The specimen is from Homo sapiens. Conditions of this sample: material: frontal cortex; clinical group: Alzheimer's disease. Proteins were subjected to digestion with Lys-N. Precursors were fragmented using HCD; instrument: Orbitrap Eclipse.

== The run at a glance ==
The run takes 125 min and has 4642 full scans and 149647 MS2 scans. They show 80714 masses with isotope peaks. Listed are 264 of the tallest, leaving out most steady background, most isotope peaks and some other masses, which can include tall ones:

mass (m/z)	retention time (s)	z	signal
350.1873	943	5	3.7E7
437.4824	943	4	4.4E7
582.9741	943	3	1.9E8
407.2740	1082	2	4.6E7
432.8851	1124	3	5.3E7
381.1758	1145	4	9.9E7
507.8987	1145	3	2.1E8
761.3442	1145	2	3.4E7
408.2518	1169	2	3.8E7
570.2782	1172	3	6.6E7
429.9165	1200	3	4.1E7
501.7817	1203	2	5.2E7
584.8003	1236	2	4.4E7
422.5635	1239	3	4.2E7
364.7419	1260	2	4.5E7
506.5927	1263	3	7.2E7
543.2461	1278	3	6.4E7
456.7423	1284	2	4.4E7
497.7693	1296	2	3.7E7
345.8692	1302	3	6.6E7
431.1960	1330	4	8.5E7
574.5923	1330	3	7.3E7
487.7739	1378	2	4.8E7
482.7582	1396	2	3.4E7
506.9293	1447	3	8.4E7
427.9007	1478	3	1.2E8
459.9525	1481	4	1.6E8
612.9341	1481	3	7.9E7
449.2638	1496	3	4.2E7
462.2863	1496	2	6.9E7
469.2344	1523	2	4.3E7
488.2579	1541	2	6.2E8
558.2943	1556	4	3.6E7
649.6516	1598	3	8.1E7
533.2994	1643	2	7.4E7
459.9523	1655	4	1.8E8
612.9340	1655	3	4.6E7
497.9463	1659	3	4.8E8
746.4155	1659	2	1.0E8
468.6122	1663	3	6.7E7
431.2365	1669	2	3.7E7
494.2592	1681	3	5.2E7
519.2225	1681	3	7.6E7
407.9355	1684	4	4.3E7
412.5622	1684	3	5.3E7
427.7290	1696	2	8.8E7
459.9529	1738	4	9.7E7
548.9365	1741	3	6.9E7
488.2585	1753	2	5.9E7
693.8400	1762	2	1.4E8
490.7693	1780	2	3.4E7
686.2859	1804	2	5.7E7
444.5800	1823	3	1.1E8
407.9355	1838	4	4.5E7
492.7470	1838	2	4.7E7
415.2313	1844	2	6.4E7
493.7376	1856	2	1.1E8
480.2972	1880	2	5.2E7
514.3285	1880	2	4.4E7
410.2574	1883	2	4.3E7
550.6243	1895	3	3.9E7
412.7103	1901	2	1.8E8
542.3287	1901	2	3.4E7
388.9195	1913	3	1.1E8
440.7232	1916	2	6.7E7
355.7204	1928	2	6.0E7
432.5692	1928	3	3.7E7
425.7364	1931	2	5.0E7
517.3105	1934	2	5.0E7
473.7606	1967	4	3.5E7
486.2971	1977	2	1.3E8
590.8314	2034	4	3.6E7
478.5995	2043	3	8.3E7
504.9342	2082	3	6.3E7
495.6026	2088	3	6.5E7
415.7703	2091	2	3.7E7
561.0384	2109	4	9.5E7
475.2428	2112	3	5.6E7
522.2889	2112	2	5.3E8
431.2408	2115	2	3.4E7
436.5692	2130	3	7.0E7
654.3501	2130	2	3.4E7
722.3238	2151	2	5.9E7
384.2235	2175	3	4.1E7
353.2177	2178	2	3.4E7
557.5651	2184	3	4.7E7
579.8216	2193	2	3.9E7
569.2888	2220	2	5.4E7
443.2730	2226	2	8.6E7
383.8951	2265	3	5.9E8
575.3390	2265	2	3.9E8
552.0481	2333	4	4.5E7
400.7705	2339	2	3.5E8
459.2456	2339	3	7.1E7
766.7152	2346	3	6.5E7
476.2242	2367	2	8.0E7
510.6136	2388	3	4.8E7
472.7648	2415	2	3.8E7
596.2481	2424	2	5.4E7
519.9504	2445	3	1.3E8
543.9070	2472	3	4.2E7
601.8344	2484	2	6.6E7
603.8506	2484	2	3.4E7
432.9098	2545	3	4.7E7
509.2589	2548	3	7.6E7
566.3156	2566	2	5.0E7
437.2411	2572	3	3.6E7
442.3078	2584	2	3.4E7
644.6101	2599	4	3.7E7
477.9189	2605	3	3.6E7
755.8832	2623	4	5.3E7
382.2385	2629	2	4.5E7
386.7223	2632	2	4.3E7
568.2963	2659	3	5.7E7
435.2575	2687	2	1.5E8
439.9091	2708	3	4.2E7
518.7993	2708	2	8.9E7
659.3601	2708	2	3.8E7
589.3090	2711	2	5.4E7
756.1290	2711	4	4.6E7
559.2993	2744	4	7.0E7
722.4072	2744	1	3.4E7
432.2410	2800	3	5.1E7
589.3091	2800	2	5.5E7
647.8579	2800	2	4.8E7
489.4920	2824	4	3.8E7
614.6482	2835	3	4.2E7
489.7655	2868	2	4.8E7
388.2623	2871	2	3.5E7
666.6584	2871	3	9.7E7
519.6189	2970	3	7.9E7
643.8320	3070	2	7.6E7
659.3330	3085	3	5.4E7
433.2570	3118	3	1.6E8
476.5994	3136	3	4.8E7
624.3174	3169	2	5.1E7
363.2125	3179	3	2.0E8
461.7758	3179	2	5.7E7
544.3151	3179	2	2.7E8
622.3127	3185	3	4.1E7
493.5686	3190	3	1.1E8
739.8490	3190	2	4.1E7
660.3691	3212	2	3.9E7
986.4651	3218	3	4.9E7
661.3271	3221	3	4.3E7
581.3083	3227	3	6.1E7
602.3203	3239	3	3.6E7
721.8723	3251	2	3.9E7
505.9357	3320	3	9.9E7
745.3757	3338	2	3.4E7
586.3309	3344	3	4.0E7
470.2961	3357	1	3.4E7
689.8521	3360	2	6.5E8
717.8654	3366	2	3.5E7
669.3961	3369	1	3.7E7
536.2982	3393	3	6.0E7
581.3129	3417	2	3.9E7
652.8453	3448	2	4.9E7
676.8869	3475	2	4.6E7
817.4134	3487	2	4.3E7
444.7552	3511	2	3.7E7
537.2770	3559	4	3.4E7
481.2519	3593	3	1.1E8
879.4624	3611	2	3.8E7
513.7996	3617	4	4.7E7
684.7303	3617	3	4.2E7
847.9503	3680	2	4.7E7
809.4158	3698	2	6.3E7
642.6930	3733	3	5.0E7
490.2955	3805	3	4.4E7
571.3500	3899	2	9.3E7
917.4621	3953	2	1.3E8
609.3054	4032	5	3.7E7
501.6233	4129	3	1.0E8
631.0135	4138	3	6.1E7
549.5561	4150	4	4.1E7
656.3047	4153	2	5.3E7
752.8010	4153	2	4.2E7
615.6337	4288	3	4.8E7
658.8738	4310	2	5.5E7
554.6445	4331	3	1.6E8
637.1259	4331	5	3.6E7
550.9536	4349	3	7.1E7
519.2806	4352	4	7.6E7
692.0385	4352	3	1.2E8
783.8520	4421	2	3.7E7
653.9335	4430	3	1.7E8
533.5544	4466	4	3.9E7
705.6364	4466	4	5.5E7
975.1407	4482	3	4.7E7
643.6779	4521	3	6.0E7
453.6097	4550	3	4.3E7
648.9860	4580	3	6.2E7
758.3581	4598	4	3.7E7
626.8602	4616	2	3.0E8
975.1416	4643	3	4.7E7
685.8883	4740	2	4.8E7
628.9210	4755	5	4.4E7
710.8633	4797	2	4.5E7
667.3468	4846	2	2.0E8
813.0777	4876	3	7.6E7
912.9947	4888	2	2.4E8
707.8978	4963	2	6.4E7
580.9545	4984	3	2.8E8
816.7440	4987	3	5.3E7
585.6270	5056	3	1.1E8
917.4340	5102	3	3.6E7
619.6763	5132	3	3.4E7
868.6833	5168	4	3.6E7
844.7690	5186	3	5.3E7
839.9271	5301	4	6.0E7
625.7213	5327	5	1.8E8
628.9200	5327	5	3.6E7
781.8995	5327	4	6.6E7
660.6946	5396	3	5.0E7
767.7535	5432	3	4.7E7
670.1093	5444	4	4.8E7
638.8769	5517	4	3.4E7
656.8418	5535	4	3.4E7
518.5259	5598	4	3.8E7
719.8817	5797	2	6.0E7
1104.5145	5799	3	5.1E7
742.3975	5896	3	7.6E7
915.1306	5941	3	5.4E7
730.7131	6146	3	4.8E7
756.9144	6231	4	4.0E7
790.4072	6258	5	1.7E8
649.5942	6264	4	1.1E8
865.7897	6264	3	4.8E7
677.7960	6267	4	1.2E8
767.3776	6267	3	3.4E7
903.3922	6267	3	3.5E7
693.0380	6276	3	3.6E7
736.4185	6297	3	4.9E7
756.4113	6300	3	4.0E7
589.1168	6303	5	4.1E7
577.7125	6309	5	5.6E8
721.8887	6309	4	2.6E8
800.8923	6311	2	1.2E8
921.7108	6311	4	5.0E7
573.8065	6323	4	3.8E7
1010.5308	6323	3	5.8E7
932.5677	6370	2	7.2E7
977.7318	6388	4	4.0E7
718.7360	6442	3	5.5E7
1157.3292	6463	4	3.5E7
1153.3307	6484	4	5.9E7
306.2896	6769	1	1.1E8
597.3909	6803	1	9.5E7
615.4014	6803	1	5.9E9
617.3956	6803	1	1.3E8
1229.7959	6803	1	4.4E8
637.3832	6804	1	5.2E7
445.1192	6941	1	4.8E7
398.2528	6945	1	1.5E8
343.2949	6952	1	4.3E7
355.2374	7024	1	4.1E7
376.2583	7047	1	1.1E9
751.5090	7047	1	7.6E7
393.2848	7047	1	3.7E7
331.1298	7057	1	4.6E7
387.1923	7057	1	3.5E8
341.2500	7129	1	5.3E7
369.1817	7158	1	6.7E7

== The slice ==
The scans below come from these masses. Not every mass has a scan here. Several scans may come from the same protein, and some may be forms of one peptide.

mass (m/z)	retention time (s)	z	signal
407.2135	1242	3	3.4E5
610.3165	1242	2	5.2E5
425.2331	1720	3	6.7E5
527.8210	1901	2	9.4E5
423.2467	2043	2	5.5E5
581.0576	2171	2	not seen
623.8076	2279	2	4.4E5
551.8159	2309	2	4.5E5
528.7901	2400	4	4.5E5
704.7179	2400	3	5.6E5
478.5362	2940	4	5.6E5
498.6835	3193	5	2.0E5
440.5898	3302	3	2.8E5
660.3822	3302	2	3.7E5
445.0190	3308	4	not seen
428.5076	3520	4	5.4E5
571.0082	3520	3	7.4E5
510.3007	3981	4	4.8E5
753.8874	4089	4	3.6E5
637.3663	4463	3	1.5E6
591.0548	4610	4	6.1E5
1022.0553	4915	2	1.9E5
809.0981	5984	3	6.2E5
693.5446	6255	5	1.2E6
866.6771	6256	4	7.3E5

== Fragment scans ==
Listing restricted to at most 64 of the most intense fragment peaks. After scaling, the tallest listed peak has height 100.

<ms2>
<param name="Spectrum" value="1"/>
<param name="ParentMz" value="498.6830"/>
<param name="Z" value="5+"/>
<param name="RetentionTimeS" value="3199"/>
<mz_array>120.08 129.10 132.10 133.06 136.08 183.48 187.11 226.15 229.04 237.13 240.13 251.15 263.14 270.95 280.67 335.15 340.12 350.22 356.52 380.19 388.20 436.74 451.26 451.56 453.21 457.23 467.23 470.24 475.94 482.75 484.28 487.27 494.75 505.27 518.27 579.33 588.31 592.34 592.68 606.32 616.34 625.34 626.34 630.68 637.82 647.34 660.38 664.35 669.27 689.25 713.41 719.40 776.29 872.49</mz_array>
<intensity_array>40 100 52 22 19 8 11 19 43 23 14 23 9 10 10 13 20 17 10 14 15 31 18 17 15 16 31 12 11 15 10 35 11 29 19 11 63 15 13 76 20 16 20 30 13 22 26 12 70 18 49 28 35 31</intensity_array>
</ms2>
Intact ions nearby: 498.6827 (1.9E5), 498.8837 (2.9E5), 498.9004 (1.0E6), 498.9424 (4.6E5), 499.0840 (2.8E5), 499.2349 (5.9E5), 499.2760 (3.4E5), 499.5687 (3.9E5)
Interpreted peaks: 647.34 y5 | 872.49 y7 | 436.74 y7 2+ | 713.41 y13 2+ | 475.94 y13 3+ | 592.34 y16 3+ | 630.68 y17 3+ | 388.20 b3 | 487.27 b4 | 240.13 b2-NH3 | 120.08 b2-H2O 2+ | 470.24 b4-NH3 | 350.22 internal VLH
First choice: KQMVIDVLHPGKATVPKTEIRE
Confidence: 0.90

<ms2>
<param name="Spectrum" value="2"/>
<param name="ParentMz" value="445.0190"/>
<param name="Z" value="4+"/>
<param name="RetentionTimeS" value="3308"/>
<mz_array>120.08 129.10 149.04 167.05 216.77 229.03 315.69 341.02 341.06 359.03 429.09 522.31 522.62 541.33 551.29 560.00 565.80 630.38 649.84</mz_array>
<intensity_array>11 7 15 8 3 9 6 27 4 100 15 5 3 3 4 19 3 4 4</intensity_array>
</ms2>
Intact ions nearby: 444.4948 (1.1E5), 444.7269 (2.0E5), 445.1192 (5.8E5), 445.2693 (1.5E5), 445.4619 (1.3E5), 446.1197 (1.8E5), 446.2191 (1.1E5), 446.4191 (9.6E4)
Interpreted peaks: no ion series assigned
First choice: unknown

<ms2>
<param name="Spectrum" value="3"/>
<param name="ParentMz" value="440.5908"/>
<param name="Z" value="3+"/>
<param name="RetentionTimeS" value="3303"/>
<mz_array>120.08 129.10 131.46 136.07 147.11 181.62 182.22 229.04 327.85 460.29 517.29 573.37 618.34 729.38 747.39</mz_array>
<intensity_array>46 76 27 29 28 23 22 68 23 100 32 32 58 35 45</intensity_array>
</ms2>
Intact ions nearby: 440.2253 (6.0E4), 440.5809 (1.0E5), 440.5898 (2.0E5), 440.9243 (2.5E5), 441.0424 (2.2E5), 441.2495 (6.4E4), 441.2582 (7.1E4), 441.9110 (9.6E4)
Interpreted peaks: 147.11 y1 | 517.29 y4 | 618.34 y5 | 747.39 y6 | 460.29 b4 | 573.37 b5 | 129.10 y1-H2O | 729.38 y6-H2O | 120.08 immonium F
First choice: KALFLETEQLK
Confidence: 0.99

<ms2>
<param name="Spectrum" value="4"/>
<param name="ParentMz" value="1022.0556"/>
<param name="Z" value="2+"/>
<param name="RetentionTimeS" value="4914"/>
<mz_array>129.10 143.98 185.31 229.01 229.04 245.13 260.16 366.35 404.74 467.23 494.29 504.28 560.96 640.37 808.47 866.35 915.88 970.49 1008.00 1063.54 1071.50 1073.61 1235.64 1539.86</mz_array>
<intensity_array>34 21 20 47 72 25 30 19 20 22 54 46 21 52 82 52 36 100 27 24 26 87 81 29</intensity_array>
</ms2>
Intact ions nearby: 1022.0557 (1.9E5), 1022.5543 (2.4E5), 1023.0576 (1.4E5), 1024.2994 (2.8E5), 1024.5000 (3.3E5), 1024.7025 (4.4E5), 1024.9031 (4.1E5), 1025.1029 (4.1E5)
Interpreted peaks: 260.16 y2 | 504.28 y4 | 970.49 y9 | 1235.64 y12 | 640.37 b7 | 808.47 b9 | 1073.61 b12 | 1539.86 b17 | 245.13 internal PF | 467.23 internal PPGSQ
First choice: KAGAQALPAPPAPPGSQPFLQ
Confidence: 0.90

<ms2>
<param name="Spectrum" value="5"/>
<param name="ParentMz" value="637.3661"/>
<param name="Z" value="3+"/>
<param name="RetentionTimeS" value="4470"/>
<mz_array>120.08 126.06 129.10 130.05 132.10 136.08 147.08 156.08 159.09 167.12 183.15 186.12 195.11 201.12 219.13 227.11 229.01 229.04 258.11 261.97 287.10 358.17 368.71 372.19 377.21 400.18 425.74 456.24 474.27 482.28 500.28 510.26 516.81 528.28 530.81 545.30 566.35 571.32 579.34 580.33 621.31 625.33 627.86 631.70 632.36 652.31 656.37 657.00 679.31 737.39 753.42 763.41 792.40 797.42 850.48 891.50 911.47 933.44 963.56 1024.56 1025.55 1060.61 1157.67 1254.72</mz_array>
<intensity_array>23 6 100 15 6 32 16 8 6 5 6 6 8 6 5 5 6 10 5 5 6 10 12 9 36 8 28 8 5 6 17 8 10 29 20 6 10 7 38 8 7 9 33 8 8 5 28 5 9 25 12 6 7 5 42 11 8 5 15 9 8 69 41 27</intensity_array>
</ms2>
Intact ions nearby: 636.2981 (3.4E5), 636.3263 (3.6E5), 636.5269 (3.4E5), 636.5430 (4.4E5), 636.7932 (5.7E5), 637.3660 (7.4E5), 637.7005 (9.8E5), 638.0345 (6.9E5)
Interpreted peaks: 132.10 y1 | 219.13 y2 | 737.39 y7 | 963.56 y9 | 482.28 y9 2+ | 1157.67 y11 | 579.34 y11 2+ | 1254.72 y12 | 627.86 y12 2+ | 891.50 y18 2+ | 186.12 b2 | 358.17 b4 | 528.28 b6 | 656.37 b7 | 753.42 b8 | 377.21 b8 2+ | 850.48 b9 | 425.74 b9 2+ | 474.27 b10 2+ | 1060.61 b11 | 530.81 b11 2+ | 201.12 y2-H2O | 510.26 b6-H2O | 368.71 b8-NH3 2+ | 167.12 internal PP-CO | 195.11 internal PP | 287.10 internal GGDG | 120.08 immonium F
First choice: KGGDGIKPPPIIGRFGTSL
Confidence: 0.99

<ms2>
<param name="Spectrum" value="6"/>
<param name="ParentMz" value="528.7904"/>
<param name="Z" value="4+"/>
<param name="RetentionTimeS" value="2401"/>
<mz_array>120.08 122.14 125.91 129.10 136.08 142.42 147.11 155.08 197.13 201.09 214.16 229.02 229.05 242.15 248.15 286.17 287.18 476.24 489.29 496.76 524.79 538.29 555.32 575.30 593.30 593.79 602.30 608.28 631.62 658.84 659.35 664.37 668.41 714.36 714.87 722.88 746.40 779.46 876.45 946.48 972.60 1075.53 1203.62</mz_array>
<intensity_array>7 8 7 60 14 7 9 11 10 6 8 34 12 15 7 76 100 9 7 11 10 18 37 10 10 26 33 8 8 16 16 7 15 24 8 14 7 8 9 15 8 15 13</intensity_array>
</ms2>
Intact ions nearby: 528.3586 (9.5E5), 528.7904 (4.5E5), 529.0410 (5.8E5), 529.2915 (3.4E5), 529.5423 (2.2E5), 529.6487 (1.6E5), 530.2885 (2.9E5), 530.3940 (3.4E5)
Interpreted peaks: 147.11 y1 | 946.48 y8 | 1075.53 y9 | 1203.62 y10 | 602.30 y10 2+ | 658.84 y11 2+ | 722.88 y12 2+ | 555.32 b5 | 668.41 b6 | 129.10 y1-H2O | 593.30 y10-H2O 2+ | 593.79 y10-NH3 2+ | 714.36 y12-NH3 2+ | 779.46 b7-NH3 | 659.35 y11 2+ 13C
First choice: KQLQGIQIQEAETRDQVK
Confidence: 0.90

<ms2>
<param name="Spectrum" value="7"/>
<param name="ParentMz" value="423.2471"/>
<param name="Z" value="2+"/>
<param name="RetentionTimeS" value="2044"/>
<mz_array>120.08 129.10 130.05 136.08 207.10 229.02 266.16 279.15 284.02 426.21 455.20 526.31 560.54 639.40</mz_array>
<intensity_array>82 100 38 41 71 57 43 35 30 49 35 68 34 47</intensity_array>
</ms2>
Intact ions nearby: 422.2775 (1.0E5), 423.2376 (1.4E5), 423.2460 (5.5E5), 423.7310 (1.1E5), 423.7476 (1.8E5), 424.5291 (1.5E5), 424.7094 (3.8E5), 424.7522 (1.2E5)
Interpreted peaks: 207.10 y2 | 266.16 b2 | 526.31 b4 | 639.40 b5 | 120.08 immonium F
First choice: KHLFLTS
Confidence: 0.95

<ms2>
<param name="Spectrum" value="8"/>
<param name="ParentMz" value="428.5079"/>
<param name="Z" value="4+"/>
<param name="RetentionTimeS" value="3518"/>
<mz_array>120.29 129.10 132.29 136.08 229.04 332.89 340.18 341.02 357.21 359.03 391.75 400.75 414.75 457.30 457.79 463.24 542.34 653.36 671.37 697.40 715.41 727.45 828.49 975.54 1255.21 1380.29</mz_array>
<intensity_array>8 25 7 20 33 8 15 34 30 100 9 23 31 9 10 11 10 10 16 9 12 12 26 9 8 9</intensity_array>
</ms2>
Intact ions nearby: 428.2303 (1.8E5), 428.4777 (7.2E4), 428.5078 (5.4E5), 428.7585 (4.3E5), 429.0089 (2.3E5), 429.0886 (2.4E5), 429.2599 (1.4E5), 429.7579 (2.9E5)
Interpreted peaks: 357.21 y3 | 671.37 y6 | 715.41 b6 | 828.49 b7 | 414.75 b7 2+ | 340.18 y3-NH3 | 653.36 y6-H2O | 697.40 b6-H2O
First choice: KRESLTLIVEGKPQI
Confidence: 0.90

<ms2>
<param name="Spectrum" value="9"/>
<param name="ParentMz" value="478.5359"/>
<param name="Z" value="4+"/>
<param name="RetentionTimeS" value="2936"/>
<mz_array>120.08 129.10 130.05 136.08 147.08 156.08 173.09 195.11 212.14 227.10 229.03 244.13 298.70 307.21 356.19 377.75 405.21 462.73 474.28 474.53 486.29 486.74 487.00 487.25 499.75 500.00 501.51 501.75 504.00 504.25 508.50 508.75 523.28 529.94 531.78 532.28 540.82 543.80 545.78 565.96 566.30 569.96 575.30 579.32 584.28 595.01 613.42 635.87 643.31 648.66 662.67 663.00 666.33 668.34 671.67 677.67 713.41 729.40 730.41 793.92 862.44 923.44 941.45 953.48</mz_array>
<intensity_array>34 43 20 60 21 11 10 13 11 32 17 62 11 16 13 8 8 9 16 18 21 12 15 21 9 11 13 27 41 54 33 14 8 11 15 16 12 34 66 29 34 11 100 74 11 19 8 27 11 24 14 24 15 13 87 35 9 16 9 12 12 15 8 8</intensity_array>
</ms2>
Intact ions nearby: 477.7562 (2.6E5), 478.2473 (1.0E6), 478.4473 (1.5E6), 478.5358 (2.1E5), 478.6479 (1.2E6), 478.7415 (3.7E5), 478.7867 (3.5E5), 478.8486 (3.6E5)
Interpreted peaks: 486.29 y8 2+ | 543.80 y9 2+ | 579.32 y10 2+ | 635.87 y11 2+ | 595.01 y16 3+ | 377.75 b7 2+ | 713.41 y6-NH3 | 474.28 parent-NH3 4+ | 474.53 parent-NH3 4+ 13C
First choice: KGR[Dimethyl]SALLADIQQGTRLR
Confidence: 0.35
Other contenders: none of these (prob. 0.65)

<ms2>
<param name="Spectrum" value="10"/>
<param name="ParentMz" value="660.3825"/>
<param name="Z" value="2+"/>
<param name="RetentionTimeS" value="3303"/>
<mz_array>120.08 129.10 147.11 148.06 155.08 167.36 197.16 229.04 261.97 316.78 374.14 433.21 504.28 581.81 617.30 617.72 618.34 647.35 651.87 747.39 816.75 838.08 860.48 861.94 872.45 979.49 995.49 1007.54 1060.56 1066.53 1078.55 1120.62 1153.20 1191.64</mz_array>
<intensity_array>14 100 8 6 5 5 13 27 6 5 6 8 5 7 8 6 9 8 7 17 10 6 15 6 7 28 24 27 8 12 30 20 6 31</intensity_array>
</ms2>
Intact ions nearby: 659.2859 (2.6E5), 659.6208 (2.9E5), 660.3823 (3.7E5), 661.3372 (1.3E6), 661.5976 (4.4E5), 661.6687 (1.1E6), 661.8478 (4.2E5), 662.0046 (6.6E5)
Same neutral mass as scan 3, in a different charge state and at about the same time. Shared peaks include that scan's y1, y5 and y6.
Interpreted peaks: 147.11 y1 | 618.34 y5 | 747.39 y6 | 860.48 y7 | 1007.54 y8 | 504.28 y8 2+ | 1120.62 y9 | 1191.64 y10 | 1060.56 b9 | 129.10 y1-H2O | 651.87 parent-NH3 2+ | 120.08 immonium F
First choice: KALFLETEQLK
Confidence: 0.99

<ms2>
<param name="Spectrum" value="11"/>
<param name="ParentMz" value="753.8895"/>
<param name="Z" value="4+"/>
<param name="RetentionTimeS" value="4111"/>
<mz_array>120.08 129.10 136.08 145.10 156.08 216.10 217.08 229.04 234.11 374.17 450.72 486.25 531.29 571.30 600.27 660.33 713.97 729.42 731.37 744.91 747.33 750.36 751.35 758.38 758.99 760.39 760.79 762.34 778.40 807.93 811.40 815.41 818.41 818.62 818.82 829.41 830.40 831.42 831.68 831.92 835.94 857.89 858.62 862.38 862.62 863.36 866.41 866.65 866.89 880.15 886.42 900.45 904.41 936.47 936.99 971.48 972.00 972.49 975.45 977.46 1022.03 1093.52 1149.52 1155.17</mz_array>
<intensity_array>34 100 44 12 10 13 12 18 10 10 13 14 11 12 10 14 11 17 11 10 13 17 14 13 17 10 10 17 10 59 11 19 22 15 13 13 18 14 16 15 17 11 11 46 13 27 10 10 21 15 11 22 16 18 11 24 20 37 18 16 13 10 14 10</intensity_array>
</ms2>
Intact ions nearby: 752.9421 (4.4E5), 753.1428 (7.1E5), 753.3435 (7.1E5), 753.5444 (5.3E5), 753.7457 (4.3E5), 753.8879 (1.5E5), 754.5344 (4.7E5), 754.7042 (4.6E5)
Interpreted peaks: 531.29 y4 | 729.42 y6 | 807.93 y16 2+ | 936.47 y19 2+ | 972.00 y20 2+ | 829.41 b9 | 900.45 b10 | 450.72 b10 2+ | 971.48 b11 | 486.25 b11 2+ | 571.30 b13 2+ | 811.40 b9-H2O | 216.10 internal GAS
First choice: KDAETAAAAAAVAAADPRGASSSSGVVVQVRE
Confidence: 0.90

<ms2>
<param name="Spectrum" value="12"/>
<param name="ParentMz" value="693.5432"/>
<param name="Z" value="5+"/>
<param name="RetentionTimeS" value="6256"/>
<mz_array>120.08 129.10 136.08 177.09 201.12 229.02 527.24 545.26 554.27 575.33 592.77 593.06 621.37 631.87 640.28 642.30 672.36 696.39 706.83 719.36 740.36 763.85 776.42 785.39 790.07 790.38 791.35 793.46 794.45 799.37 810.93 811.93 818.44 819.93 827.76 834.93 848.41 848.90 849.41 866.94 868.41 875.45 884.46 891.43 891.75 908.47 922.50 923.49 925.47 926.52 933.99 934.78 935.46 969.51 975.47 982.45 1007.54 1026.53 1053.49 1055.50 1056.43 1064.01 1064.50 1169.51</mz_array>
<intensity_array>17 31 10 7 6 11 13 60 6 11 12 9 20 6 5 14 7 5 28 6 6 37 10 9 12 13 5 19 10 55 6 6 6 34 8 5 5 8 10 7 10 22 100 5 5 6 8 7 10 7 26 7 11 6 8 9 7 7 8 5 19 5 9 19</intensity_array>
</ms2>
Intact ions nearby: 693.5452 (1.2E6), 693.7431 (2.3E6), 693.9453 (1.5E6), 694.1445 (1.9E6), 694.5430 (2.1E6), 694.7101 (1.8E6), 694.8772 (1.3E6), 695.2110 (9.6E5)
Interpreted peaks: 621.37 y5 | 793.46 y7 | 922.50 y8 | 776.42 y13 2+ | 819.93 y14 2+ | 884.46 y15 2+ | 933.99 y16 2+ | 969.51 y17 2+ | 1026.53 y18 2+ | 545.26 b5 | 642.30 b6 | 1055.50 b9 | 592.77 b10 2+ | 706.83 b12 2+ | 763.85 b13 2+ | 799.37 b14 2+ | 848.90 b15 2+ | 810.93 y14-H2O 2+ | 875.45 y15-H2O 2+ | 925.47 y16-NH3 2+ | 527.24 b5-H2O | 136.08 immonium Y | 849.41 b15 2+ 13C
First choice: KEATDPRPC[Carbamidomethyl]EVENAVESWRTSVETALRAYV
Confidence: 0.90

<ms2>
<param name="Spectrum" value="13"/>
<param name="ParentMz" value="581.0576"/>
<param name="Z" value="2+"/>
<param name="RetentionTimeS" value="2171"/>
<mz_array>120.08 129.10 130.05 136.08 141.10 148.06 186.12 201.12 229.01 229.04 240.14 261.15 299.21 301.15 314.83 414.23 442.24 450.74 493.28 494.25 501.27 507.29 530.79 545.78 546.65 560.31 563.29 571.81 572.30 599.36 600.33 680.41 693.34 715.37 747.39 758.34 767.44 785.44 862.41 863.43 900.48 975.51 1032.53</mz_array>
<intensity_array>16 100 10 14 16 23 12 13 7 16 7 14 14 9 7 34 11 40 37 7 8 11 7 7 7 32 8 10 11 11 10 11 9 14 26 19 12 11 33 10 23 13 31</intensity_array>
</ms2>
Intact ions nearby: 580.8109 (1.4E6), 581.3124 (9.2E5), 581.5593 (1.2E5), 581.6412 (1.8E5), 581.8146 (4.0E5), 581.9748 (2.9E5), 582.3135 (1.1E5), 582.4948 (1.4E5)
Interpreted peaks: no ion series assigned
First choice: no confident match

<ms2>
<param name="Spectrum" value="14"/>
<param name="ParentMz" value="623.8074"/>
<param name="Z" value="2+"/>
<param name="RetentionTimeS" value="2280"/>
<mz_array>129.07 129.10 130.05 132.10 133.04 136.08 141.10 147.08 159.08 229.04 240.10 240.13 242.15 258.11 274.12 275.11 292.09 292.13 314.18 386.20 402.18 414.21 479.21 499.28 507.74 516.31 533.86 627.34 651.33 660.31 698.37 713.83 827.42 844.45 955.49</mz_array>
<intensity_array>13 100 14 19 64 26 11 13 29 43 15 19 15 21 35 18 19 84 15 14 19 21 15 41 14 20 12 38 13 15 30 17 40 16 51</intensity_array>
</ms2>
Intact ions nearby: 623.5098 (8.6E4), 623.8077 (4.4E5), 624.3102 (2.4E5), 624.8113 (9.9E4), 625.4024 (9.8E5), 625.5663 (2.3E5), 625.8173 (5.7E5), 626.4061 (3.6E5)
Interpreted peaks: 132.10 y1 | 292.13 y2 | 386.20 b3 | 499.28 b4 | 627.34 b5 | 314.18 b5 2+ | 827.42 b7 | 414.21 b7 2+ | 955.49 b8 | 274.12 y2-H2O | 402.18 y3-H2O | 240.13 b2-H2O | 133.04 immonium C(cam)
First choice: KEQIQAEQC[Carbamidomethyl]L
Confidence: 0.99

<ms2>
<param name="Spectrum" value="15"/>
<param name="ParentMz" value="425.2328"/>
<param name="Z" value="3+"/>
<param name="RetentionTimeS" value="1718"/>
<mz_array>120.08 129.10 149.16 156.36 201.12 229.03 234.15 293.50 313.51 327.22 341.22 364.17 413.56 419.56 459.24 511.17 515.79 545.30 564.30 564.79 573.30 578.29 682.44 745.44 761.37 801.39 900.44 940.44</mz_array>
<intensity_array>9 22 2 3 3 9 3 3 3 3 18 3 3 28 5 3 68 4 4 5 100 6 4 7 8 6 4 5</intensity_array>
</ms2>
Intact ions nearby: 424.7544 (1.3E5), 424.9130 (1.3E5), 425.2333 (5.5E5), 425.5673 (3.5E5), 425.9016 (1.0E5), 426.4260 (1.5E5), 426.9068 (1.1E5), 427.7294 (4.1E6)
Interpreted peaks: 545.30 y5 | 761.37 y7 | 459.24 y8 2+ | 515.79 y9 2+ | 573.30 y10 2+ | 900.44 y8-NH3 | 564.30 y10-H2O 2+ | 564.79 y10-NH3 2+ | 419.56 parent-NH3 3+
First choice: KDIRSEAERLG
Confidence: 0.98

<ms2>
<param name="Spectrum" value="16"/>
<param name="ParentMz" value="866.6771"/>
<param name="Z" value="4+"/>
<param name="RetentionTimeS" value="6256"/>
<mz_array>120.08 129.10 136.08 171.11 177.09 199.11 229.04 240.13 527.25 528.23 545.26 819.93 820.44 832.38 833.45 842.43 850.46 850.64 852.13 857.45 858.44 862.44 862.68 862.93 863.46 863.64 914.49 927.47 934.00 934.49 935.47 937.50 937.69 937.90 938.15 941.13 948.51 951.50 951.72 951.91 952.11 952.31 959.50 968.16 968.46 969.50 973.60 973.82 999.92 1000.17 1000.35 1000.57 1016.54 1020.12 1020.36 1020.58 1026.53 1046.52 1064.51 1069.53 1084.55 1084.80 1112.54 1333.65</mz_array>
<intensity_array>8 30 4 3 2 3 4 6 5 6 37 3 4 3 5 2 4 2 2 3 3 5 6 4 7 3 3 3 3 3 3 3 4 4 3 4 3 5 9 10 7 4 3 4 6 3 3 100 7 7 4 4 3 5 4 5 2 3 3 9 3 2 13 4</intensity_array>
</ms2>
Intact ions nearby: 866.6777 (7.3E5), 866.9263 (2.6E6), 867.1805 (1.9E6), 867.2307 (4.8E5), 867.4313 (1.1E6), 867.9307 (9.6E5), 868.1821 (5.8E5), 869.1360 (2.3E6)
The same neutral mass as scan 12, at another charge and at about the same time. Shared peaks include scan 12's b5, y14 2+, y16 2+, y17 2+ and y18 2+.
Interpreted peaks: 819.93 y14 2+ | 934.00 y16 2+ | 969.50 y17 2+ | 1026.53 y18 2+ | 1333.65 y23 2+ | 973.82 y25 3+ | 1069.53 y28 3+ | 1112.54 y29 3+ | 545.26 b5 | 240.13 b2-H2O | 527.25 b5-H2O | 528.23 b5-NH3 | 171.11 internal AV | 136.08 immonium Y | 820.44 y14 2+ 13C
First choice: KEATDPRPC[Carbamidomethyl]EVENAVESWRTSVETALRAYV
Confidence: 0.90

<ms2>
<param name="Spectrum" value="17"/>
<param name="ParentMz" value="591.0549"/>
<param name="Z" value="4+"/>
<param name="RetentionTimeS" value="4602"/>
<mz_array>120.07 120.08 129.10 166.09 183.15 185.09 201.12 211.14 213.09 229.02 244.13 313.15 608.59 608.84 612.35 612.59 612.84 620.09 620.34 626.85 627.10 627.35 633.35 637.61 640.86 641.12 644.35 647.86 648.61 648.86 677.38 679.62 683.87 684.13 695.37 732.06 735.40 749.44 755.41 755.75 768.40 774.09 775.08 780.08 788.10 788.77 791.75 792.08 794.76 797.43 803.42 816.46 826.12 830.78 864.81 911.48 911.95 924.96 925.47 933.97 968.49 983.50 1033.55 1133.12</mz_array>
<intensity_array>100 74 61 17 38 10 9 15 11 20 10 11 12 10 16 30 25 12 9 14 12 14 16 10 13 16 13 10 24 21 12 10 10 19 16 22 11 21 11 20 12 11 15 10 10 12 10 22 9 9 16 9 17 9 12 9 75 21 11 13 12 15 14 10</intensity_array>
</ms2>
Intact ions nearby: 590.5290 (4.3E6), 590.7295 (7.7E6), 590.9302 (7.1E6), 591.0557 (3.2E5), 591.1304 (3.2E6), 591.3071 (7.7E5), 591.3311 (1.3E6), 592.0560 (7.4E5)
Interpreted peaks: 166.09 y1 | 313.15 y2 | 768.40 b12 2+ | 911.95 b15 2+ | 968.49 b16 2+ | 695.37 b11-NH3 2+ | 120.08 immonium F
First choice: KYRQQGRNYIVEDGDIIFF
Confidence: 0.90

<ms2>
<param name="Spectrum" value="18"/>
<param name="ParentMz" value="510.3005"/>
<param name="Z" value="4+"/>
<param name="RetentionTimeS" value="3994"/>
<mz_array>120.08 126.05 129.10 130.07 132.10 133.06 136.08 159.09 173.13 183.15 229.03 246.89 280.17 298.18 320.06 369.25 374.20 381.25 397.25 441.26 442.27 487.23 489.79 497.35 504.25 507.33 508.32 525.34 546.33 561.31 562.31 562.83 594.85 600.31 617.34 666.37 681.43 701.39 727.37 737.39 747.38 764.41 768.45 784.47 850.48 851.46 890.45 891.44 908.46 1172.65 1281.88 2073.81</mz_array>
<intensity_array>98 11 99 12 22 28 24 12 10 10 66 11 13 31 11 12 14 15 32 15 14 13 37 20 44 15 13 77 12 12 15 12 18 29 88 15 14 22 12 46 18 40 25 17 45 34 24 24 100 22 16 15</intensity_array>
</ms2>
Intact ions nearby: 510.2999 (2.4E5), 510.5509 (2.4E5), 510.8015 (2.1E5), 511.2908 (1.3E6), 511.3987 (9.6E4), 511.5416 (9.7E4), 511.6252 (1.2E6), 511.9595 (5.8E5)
Relative to scan 5, this peptide measures about 128.10 Da heavier. Shared peaks include scan 5's y1 and y7. Moved by the same mass, divided by the ion's charge: that scan's b7 to 784.47 (b8 here), b8 2+ to 441.26 (b9 2+ here), b9 2+ to 489.79 (b10 2+ here), b11 2+ to 594.85 (b12 2+ here).
Interpreted peaks: 132.10 y1 | 737.39 y7 | 850.48 y8 | 129.10 b2 2+ | 784.47 b8 | 441.26 b9 2+ | 489.79 b10 2+ | 594.85 b12 2+ | 768.45 y15-NH3 2+ | 381.25 internal PIIG | 120.08 immonium F
First choice: KKGGDGIKPPPIIGRFGTSL
Confidence: 0.90
Further peaks fit a co-eluting peptide: KVPSLVGSFIRSQN (3+), giving 133.06 y1 | 504.25 y4 | 525.34 b5 | 617.34 y5 | 681.43 b7 | 764.41 y6 | 908.46 y8

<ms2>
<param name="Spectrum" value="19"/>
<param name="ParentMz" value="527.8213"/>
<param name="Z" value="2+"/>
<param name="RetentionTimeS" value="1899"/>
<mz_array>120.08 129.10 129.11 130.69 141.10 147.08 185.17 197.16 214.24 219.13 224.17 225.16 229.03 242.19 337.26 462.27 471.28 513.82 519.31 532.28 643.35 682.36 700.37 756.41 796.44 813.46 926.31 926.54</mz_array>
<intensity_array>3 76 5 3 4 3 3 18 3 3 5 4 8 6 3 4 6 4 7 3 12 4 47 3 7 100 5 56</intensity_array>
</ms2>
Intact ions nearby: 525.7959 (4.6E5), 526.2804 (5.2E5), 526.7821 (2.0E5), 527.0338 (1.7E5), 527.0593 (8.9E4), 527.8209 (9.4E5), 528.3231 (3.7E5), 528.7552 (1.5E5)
Interpreted peaks: 219.13 y2 | 643.35 y6 | 700.37 y7 | 813.46 y8 | 926.54 y9 | 242.19 b2 | 462.27 b9 2+ | 682.36 y7-H2O | 796.44 y8-NH3 | 224.17 b2-H2O | 225.16 b2-NH3 | 337.26 b3-H2O | 519.31 parent-NH3 2+ | 129.11 immonium R
First choice: KLLGPRGNSL
Confidence: 0.99

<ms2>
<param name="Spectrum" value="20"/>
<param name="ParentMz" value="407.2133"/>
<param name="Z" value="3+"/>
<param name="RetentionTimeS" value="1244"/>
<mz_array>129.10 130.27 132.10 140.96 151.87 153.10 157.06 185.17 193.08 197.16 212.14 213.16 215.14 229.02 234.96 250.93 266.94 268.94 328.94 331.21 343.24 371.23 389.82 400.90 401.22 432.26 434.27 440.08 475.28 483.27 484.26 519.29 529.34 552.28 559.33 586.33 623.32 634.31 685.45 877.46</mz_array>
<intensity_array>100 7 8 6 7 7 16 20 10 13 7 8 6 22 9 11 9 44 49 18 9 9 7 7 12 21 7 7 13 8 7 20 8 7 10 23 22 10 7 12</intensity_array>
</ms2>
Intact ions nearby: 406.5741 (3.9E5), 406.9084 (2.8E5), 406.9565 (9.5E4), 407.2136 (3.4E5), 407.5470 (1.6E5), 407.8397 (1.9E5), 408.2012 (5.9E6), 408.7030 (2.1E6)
Interpreted peaks: 331.21 y3 | 432.26 y4 | 519.29 y5 | 634.31 y6 | 371.23 b3 | 586.33 b5 | 343.24 a3
First choice: KELSQDSTGRV
Confidence: 0.99

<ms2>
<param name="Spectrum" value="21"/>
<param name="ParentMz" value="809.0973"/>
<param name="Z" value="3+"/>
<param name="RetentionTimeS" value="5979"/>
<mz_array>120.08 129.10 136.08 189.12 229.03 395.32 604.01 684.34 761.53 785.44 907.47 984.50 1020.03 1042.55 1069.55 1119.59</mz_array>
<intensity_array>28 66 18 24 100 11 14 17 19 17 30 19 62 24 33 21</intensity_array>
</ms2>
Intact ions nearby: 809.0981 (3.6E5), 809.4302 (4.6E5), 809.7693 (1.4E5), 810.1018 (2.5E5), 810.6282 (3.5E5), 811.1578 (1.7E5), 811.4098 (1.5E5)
Interpreted peaks: 189.12 y2 | 785.44 b7 | 1042.55 b9 | 907.47 b16 2+ | 984.50 b18 2+ | 1020.03 b19 2+ | 1069.55 b20 2+
First choice: KTLVDEVQELEAKSQDPGAVVLG
Confidence: 0.90

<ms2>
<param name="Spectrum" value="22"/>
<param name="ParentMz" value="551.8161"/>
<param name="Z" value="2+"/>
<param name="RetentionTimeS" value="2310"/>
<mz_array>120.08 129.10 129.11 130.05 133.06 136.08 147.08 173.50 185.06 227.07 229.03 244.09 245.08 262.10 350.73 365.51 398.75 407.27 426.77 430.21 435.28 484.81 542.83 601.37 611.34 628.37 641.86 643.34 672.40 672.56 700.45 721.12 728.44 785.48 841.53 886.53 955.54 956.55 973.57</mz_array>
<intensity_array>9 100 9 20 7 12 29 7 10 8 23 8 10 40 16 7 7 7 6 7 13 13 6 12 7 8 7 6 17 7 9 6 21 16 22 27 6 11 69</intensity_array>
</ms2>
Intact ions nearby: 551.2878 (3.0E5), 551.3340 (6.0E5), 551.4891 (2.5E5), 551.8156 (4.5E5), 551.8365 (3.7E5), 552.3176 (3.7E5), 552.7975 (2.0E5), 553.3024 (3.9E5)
Interpreted peaks: 147.08 y1 | 262.10 y2 | 728.44 b6 | 841.53 b7 | 956.55 b8 | 130.05 y1-NH3 | 244.09 y2-H2O | 245.08 y2-NH3 | 700.45 a6
First choice: KVKSWVIDQ
Confidence: 0.90
Further peaks fit a co-eluting peptide: KSTLARVIVD (2+), giving 601.37 y5 | 672.40 y6 | 785.48 y7 | 886.53 y8 | 973.57 y9

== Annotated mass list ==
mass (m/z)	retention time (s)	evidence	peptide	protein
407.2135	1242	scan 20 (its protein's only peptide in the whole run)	KELSQDSTGRV	SMS (rests on one peptide)
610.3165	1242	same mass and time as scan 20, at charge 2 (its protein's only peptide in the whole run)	KELSQDSTGRV	SMS (rests on one peptide)
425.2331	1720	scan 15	KDIRSEAERLG	MTCL3
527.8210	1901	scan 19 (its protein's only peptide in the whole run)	KLLGPRGNSL	KHDRBS2 (or a close relative) (rests on one peptide)
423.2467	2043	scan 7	KHLFLTS	OLA1
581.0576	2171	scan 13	unassigned	-
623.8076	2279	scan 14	KEQIQAEQC[Carbamidomethyl]L	RABEP1
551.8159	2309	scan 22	KVKSWVIDQ	OLA1
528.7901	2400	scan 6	KQLQGIQIQEAETRDQVK	RABEP1
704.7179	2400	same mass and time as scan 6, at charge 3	KQLQGIQIQEAETRDQVK	RABEP1
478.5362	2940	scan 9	KGR[Dimethyl]SALLADIQQGTRLR (only a guess)	WIPF3, if the peptide is right
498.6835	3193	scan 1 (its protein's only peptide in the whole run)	KQMVIDVLHPGKATVPKTEIRE	RPS24 (rests on one peptide)
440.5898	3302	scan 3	KALFLETEQLK	ALCAM
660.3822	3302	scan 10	KALFLETEQLK	ALCAM
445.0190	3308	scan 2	unassigned	-
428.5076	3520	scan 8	KRESLTLIVEGKPQI	ALCAM
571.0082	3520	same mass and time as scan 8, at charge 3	KRESLTLIVEGKPQI	ALCAM
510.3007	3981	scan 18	KKGGDGIKPPPIIGRFGTSL	OLA1
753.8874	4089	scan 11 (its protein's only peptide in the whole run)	KDAETAAAAAAVAAADPRGASSSSGVVVQVRE	STUM (rests on one peptide)
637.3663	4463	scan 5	KGGDGIKPPPIIGRFGTSL	OLA1
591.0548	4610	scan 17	KYRQQGRNYIVEDGDIIFF	OLA1
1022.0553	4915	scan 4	KAGAQALPAPPAPPGSQPFLQ	WIPF3
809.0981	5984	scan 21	KTLVDEVQELEAKSQDPGAVVLG	ATP8A1
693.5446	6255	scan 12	KEATDPRPC[Carbamidomethyl]EVENAVESWRTSVETALRAYV	CAPZA2
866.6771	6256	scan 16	KEATDPRPC[Carbamidomethyl]EVENAVESWRTSVETALRAYV	CAPZA2

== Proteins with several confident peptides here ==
- Scans 3, 8 and 10: 2 peptides of CD166 antigen (ALCAM, Q13740). These scans cover residues 142-152 and 404-418 of its 583 residues.
- Scans 5, 7, 17, 18 and 22: 5 peptides of Obg-like ATPase 1 (OLA1, Q9NTK5). These scans cover residues 4-23, 188-196, 216-222 and 367-385 of its 396 residues.
- Scans 6 and 14: 2 peptides of Rab GTPase-binding effector protein 1 (RABEP1, Q15276). These scans cover residues 541-558 and 710-719 of its 862 residues.